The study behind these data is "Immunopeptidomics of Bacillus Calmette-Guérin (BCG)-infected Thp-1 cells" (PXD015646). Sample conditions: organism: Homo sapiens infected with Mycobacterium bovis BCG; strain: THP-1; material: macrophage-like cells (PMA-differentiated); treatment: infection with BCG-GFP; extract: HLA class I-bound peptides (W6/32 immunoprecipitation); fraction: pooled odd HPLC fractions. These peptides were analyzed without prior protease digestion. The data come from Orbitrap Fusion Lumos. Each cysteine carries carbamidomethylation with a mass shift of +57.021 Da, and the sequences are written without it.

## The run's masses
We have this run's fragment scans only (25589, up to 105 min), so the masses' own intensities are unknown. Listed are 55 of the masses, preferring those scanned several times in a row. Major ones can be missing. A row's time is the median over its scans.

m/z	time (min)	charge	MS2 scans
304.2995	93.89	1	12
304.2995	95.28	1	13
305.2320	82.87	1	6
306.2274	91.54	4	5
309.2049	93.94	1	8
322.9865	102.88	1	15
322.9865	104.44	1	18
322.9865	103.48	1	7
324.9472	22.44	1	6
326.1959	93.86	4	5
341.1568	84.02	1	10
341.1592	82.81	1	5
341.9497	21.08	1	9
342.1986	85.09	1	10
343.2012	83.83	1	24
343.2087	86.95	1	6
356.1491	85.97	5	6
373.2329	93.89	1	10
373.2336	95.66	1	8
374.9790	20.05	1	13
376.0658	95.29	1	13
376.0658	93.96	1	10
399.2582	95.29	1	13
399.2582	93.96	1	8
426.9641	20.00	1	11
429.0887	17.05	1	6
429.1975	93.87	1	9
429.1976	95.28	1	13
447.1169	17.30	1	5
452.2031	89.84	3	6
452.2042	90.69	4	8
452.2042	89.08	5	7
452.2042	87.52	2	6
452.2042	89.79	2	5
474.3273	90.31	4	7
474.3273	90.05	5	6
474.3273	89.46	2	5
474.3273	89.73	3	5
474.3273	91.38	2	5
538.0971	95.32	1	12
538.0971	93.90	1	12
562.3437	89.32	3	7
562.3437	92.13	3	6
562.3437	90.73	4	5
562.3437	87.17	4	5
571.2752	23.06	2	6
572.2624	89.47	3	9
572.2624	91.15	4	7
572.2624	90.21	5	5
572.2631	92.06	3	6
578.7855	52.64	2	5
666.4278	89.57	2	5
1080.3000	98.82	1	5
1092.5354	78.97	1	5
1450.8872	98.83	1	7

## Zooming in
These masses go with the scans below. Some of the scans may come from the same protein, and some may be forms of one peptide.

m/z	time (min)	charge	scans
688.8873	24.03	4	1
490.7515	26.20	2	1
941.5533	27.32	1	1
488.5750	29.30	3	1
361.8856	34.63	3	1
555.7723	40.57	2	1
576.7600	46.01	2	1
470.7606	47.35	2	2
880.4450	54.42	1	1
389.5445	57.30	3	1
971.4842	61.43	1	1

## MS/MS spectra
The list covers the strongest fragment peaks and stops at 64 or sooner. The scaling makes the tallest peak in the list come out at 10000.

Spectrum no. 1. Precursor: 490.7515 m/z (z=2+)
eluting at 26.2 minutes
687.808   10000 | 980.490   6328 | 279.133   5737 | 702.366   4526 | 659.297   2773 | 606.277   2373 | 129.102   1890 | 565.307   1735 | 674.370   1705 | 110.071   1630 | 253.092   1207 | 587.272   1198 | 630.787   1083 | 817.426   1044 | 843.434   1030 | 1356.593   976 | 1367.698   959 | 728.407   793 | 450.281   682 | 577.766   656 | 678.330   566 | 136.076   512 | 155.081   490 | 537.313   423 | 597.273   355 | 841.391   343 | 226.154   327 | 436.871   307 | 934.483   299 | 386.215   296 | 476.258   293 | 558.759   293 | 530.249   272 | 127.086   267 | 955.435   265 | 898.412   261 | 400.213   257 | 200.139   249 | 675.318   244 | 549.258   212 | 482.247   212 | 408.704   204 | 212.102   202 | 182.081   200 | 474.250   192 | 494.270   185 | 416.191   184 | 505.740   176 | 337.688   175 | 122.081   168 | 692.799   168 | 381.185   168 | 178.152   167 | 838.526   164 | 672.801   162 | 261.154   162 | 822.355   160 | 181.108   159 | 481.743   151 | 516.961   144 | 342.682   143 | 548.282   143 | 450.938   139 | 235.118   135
Top candidate: HDKLAHPY (high, 99%)
From: Maestro heat-like repeat-containing protein family member 1 (MROH1, Q8NDA8, Homo sapiens)
Assigned peaks: y1+ = 182.081; y2+ = 279.133; y3+ = 416.191; y6+ = 728.407; y7+ = 843.434; b2+ = 253.092; b3+ = 381.185; b4+ = 494.270; b5+ = 565.307; b6+ = 702.366; b7++ = 400.213; b4-H2O+ = 476.258; b5-NH3+ = 548.282; b6-H2O++ = 342.682; a5+ = 537.313; a6+ = 674.370; precursor-H2O++ = 481.743; precursor+ = 980.490; internal KLAH = 450.281; imm(H) = 110.071; imm(Y) = 136.076

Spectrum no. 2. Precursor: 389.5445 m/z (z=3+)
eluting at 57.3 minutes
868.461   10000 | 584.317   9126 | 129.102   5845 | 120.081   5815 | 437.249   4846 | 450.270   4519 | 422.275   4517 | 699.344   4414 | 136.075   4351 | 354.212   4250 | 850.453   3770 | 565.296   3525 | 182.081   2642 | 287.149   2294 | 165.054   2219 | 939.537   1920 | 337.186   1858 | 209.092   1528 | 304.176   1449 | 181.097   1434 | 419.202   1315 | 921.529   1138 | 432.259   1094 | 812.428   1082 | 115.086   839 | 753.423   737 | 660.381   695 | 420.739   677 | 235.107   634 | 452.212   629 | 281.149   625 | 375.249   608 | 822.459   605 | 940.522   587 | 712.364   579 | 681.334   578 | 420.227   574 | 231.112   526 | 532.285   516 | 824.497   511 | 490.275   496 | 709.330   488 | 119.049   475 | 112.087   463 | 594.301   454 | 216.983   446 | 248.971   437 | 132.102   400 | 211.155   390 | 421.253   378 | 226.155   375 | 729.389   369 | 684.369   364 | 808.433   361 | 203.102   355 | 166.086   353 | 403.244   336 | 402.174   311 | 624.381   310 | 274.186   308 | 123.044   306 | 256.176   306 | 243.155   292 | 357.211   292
Top candidate: EPKIDFRVY (high, 99%)
From: Zinc finger transcription factor Trps1 (TRPS1, Q9UHF7, Homo sapiens)
Assigned peaks: y1+ = 182.081; y2+ = 281.149; y3+ = 437.249; y4+ = 584.317; y5+ = 699.344; y6+ = 812.428; y7+ = 940.522; y3-NH3+ = 420.227; y5-H2O+ = 681.334; b2-H2O+ = 209.092; b3-H2O+ = 337.186; b4-H2O+ = 450.270; b5-H2O+ = 565.296; b6-H2O+ = 712.364; b7-H2O+ = 868.461; internal PK = 226.155; internal RV = 256.176; internal FR = 304.176; internal KID = 357.211; internal FRV = 403.244; internal DFR = 419.202; internal IDFR = 532.285; imm(R-NH3) = 112.087; imm(F) = 120.081; imm(Y) = 136.075

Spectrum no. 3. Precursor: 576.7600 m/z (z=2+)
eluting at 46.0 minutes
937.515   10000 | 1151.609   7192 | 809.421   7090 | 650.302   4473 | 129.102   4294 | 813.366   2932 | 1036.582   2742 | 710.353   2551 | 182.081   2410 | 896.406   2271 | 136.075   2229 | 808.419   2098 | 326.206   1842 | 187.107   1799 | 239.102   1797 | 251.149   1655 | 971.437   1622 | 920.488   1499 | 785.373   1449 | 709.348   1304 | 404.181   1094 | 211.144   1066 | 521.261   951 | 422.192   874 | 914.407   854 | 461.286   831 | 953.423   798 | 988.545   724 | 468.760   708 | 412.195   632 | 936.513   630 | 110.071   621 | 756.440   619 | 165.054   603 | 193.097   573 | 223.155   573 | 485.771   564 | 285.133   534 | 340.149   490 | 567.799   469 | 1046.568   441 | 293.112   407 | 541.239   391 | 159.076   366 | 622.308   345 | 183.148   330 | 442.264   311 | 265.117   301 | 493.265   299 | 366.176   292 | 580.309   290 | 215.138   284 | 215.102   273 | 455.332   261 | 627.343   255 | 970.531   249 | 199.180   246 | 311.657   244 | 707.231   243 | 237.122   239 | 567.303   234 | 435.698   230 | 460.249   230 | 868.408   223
Top candidate: HFHVEYTGY (high, 99%)
From: Dual adapter for phosphotyrosine and 3-phosphotyrosine and 3-phosphoinositide (DAPP1, Q9UN19, Homo sapiens)
Assigned peaks: y1+ = 182.081; y2+ = 239.102; y3+ = 340.149; b2+ = 285.133; b3+ = 422.192; b4+ = 521.261; b5+ = 650.302; b6+ = 813.366; b7+ = 914.407; b8+ = 971.437; b3-H2O+ = 404.181; b7-H2O+ = 896.406; b8-H2O+ = 953.423; a4+ = 493.265; a5+ = 622.308; a6+ = 785.373; internal HVE = 366.176; imm(H) = 110.071; imm(Y) = 136.075
Probable co-eluting peptide: DVKVERIEY (2+, m/z 575.81): b2+ = 215.102; b4+ = 442.264; y4+ = 580.309; y5+ = 709.348; y6+ = 808.419; y7+ = 936.513

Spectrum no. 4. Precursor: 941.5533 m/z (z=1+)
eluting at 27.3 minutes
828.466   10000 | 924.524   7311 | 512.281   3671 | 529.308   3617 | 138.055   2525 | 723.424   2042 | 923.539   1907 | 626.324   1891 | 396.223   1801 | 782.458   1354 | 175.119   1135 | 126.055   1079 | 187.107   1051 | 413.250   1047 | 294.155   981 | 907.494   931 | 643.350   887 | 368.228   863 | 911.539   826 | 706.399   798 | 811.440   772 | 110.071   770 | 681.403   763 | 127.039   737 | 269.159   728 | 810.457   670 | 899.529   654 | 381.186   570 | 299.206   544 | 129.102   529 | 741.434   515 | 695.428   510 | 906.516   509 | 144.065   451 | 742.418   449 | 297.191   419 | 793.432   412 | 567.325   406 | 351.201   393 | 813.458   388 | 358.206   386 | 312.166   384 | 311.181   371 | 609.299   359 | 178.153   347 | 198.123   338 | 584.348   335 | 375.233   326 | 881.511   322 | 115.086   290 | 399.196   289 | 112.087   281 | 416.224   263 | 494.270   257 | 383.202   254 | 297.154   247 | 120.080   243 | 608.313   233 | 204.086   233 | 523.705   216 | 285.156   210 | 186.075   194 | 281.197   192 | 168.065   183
Top candidate: KAVNPGRSL (high, 99%)
From: Bifunctional apoptosis regulator (BFAR, Q9NZS9, Homo sapiens)
Assigned peaks: y3+ = 375.233; y5+ = 529.308; y6+ = 643.350; y7+ = 742.418; y8+ = 813.458; b3+ = 299.206; b4+ = 413.250; b6+ = 567.325; b7+ = 723.424; b8+ = 810.457; y5-NH3+ = 512.281; y6-NH3+ = 626.324; b4-NH3+ = 396.223; b7-NH3+ = 706.399; b8-NH3+ = 793.432; a7+ = 695.428; a8+ = 782.458; precursor-H2O+ = 923.539; precursor-NH3+ = 924.524; internal AVN = 285.156; internal PGR = 311.181; imm(R-NH3) = 112.087

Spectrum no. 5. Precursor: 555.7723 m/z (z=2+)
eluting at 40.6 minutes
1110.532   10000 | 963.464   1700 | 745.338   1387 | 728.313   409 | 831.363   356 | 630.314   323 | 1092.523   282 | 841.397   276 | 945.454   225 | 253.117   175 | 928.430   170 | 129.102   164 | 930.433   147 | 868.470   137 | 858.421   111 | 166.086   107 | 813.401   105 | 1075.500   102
Top candidate: MARRDDLSF (fairly high, 95%); alternatively KCQRGDLSF (very low, 5%)
More than one peptide fits the precursor and some of the fragments.
From: Neurofibromin (NF1, P21359, Homo sapiens)
Assigned peaks (top candidate): y1+ = 166.086; y2+ = 253.117; b5+ = 630.314; b6+ = 745.338; b7+ = 858.421; b8+ = 945.454; b6-NH3+ = 728.313; b7-NH3+ = 841.397; b8-NH3+ = 928.430; precursor+ = 1110.532

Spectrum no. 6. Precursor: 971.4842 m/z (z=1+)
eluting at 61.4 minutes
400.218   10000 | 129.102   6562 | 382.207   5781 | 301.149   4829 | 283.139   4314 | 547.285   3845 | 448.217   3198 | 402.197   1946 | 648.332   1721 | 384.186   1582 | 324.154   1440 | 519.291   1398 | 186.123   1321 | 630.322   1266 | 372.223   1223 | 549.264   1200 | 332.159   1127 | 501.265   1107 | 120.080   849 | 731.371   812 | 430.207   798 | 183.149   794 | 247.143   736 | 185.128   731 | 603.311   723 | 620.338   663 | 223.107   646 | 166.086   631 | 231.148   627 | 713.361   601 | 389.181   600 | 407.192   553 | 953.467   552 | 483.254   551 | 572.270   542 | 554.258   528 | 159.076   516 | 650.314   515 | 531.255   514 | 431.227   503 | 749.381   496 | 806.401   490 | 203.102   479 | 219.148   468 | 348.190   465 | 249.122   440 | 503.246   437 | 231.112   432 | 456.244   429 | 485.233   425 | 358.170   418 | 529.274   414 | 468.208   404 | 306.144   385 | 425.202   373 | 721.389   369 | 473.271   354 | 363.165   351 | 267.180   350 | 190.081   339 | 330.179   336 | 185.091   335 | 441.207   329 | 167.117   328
Top candidate: DGKVFTTGF (high, 99%)
From: Coronin-1B (CORO1B, Q9BR76, Homo sapiens)
Assigned peaks: y1+ = 166.086; y2+ = 223.107; y3+ = 324.154; y4+ = 425.202; y5+ = 572.270; b3+ = 301.149; b4+ = 400.218; b5+ = 547.285; b6+ = 648.332; b7+ = 749.381; b8+ = 806.401; y3-H2O+ = 306.144; y4-H2O+ = 407.192; y5-H2O+ = 554.258; b4-H2O+ = 382.207; b5-H2O+ = 529.274; b6-H2O+ = 630.322; b7-H2O+ = 731.371; a4+ = 372.223; a5+ = 519.291; a6+ = 620.338; a7+ = 721.389; precursor-H2O+ = 953.467; internal TG = 159.076; internal TT-H2O = 185.091; internal GK = 186.123; internal TT = 203.102; internal VF-CO = 219.148; internal FT-H2O = 231.112; internal VF = 247.143; internal FT = 249.122; internal VFT-H2O = 330.179; internal VFT = 348.190; imm(F) = 120.080

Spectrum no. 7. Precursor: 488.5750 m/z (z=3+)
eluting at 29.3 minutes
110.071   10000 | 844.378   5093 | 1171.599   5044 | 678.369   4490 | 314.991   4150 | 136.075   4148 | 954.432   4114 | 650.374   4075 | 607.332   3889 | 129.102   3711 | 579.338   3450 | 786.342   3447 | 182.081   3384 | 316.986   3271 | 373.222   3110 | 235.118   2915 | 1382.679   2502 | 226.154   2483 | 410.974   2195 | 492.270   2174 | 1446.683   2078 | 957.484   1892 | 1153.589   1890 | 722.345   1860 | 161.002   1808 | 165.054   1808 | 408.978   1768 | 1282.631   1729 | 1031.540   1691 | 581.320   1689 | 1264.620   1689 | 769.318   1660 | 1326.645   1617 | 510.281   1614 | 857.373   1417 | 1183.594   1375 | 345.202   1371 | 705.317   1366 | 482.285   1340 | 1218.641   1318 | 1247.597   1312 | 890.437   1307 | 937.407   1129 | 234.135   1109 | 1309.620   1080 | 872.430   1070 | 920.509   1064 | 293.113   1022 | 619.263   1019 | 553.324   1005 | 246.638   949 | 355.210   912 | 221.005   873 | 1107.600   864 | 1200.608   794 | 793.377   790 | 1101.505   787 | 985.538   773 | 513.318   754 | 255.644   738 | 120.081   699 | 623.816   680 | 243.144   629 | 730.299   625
Top candidate: unidentified

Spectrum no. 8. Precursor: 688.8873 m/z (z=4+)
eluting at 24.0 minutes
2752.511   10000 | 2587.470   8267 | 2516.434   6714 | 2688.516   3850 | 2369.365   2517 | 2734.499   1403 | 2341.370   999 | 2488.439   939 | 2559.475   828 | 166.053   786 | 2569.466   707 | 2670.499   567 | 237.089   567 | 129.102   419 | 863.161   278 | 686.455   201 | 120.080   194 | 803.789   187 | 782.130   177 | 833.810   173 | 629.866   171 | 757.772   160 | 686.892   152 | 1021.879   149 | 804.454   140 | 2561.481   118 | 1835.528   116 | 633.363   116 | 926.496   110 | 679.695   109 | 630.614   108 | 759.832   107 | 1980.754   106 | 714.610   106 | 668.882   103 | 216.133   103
Top candidate: [Acetyl]-SSKKAKTKTTKKRPQRATSNVFAM[Oxidation] (low, 60%); alternatively something else (low, 40%)
From: Myosin regulatory light chain 12B (MYL12B, O14950, Homo sapiens), if the peptide is right
Assigned peaks: y1+ = 166.053; y2+ = 237.089; y16++ = 926.496; b21+ = 2369.365; b22+ = 2516.434; b23+ = 2587.470; b23+++ = 863.161; b23-H2O+ = 2569.466; a21+ = 2341.370; a22+ = 2488.439; a23+ = 2559.475; precursor+ = 2752.511; internal SK = 216.133; imm(F) = 120.080

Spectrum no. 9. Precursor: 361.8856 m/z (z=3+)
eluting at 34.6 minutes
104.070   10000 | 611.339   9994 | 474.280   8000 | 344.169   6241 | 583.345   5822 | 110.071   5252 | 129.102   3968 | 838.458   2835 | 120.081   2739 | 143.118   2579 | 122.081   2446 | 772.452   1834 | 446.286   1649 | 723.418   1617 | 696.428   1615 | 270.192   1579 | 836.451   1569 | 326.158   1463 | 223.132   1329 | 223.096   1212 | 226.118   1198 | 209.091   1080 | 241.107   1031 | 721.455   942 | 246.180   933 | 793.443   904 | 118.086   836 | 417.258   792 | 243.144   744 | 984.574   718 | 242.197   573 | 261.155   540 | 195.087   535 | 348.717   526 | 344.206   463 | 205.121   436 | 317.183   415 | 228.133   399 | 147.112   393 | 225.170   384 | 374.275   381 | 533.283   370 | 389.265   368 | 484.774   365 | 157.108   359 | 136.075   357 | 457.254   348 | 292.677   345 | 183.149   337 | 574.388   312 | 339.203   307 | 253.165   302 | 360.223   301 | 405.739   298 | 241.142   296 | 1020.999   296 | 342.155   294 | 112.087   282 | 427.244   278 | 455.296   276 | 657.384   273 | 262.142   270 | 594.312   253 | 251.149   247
Top candidate: RLFGHLNKV (high, 99%)
From: Maestro heat-like repeat-containing protein family member 1 (MROH1, Q8NDA8, Homo sapiens)
Assigned peaks: y1+ = 118.086; y2+ = 246.180; y3+ = 360.223; y6+++ = 223.132; b2+ = 270.192; b3+ = 417.258; b4+ = 474.280; b5+ = 611.339; b7+ = 838.458; y4-H2O+ = 455.296; b2-NH3+ = 253.165; b4-NH3+ = 457.254; b5-NH3+ = 594.312; a2+ = 242.197; a3+ = 389.265; a4+ = 446.286; a5+ = 583.345; internal FGH = 342.155; imm(H) = 110.071; imm(R-NH3) = 112.087; imm(F) = 120.081

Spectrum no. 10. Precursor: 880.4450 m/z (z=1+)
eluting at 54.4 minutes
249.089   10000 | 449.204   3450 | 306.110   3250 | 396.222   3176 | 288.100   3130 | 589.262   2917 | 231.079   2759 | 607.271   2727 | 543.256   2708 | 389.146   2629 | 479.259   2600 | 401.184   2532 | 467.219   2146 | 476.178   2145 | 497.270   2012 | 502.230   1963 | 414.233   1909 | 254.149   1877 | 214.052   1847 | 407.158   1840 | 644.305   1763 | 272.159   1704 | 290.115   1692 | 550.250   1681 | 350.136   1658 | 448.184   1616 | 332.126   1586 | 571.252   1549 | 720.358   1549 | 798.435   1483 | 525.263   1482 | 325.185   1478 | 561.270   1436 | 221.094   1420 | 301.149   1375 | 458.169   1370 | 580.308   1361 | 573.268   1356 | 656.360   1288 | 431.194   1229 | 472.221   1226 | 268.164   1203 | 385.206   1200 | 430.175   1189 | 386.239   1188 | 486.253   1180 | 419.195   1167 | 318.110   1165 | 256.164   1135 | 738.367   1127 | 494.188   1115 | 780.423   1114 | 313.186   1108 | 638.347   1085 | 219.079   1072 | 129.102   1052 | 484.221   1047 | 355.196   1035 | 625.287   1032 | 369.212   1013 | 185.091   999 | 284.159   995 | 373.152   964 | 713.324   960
Top candidate: AALGTM[Oxidation]TSL (high, 99%)
From: ATP-binding cassette sub-family G member 1 (ABCG1, P45844, Homo sapiens)
Assigned peaks: y4+ = 467.219; y6+ = 625.287; y7+ = 738.367; b3+ = 256.164; b4+ = 313.186; b5+ = 414.233; b6+ = 561.270; y4-H2O+ = 449.204; y5-H2O+ = 550.250; y6-H2O+ = 607.271; y7-H2O+ = 720.358; b5-H2O+ = 396.222; b6-CH4SO+ = 497.270; b6-H2O+ = 543.256; b7-H2O+ = 644.305; a5+ = 386.239; internal LGT-H2O = 254.149; internal LGT = 272.159; internal GTM[Oxidation]-H2O = 288.100; internal GTM[Oxidation] = 306.110; internal TM[Oxidation]T-H2O = 332.126; internal TM[Oxidation]T = 350.136; internal GTM[Oxidation]T = 407.158; internal LGTM[Oxidation] = 419.195

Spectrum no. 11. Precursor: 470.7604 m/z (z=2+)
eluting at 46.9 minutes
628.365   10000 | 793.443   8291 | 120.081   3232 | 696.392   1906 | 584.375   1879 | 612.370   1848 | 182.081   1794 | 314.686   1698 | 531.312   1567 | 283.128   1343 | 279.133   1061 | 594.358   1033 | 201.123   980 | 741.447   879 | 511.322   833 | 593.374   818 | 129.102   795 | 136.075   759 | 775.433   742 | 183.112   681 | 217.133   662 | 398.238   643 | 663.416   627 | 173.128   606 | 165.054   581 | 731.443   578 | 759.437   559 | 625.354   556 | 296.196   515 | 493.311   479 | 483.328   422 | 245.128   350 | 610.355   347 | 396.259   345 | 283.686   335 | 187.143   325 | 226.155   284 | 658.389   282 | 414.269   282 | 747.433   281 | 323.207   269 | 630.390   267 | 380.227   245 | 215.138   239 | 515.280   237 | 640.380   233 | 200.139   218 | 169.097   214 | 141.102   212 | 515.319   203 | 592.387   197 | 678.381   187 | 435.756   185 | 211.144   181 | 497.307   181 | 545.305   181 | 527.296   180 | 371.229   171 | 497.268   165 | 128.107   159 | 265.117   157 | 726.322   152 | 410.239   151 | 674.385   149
Top candidate: FPAKTITY (high, 99%)
From: Eukaryotic translation initiation factor 2A (EIF2A, Q9BY44, Homo sapiens)
Assigned peaks: y1+ = 182.081; y2+ = 283.128; y5+ = 625.354; y6+ = 696.392; y7+ = 793.443; b2+ = 245.128; b5+ = 545.305; b6+ = 658.389; b7+ = 759.437; b7++ = 380.227; y2-H2O+ = 265.117; y6-H2O+ = 678.381; y7-H2O+ = 775.433; b5-H2O+ = 527.296; b6-H2O+ = 640.380; a2+ = 217.133; a7+ = 731.443; internal PAKT = 398.238; internal AKTI = 414.269; internal PAKTI = 511.322; internal PAKTIT = 612.370; imm(F) = 120.081; imm(Y) = 136.075

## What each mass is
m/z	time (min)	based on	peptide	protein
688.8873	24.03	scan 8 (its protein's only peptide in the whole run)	[Acetyl]-SSKKAKTKTTKKRPQRATSNVFAM[Oxidation] (uncertain)	MYL12B, if the peptide is right (rests on one peptide)
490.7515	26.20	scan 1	HDKLAHPY	MROH1
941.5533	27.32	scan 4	KAVNPGRSL	BFAR
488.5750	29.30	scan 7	unknown	-
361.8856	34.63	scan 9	RLFGHLNKV	MROH1
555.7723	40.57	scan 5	MARRDDLSF	NF1
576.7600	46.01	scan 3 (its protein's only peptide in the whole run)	HFHVEYTGY	DAPP1 (rests on one peptide)
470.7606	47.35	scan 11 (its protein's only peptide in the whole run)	FPAKTITY	EIF2A (rests on one peptide)
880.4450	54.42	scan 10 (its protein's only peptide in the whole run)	AALGTM[Oxidation]TSL	ABCG1 (rests on one peptide)
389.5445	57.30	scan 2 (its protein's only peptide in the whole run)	EPKIDFRVY	TRPS1 (rests on one peptide)
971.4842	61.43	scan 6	DGKVFTTGF	CORO1B

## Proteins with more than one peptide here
- Scans 1 and 9: 2 peptides of Maestro heat-like repeat-containing protein family member 1 (MROH1, Q8NDA8, Homo sapiens). These scans cover residues 54-61 and 1471-1479 of its 1641 residues.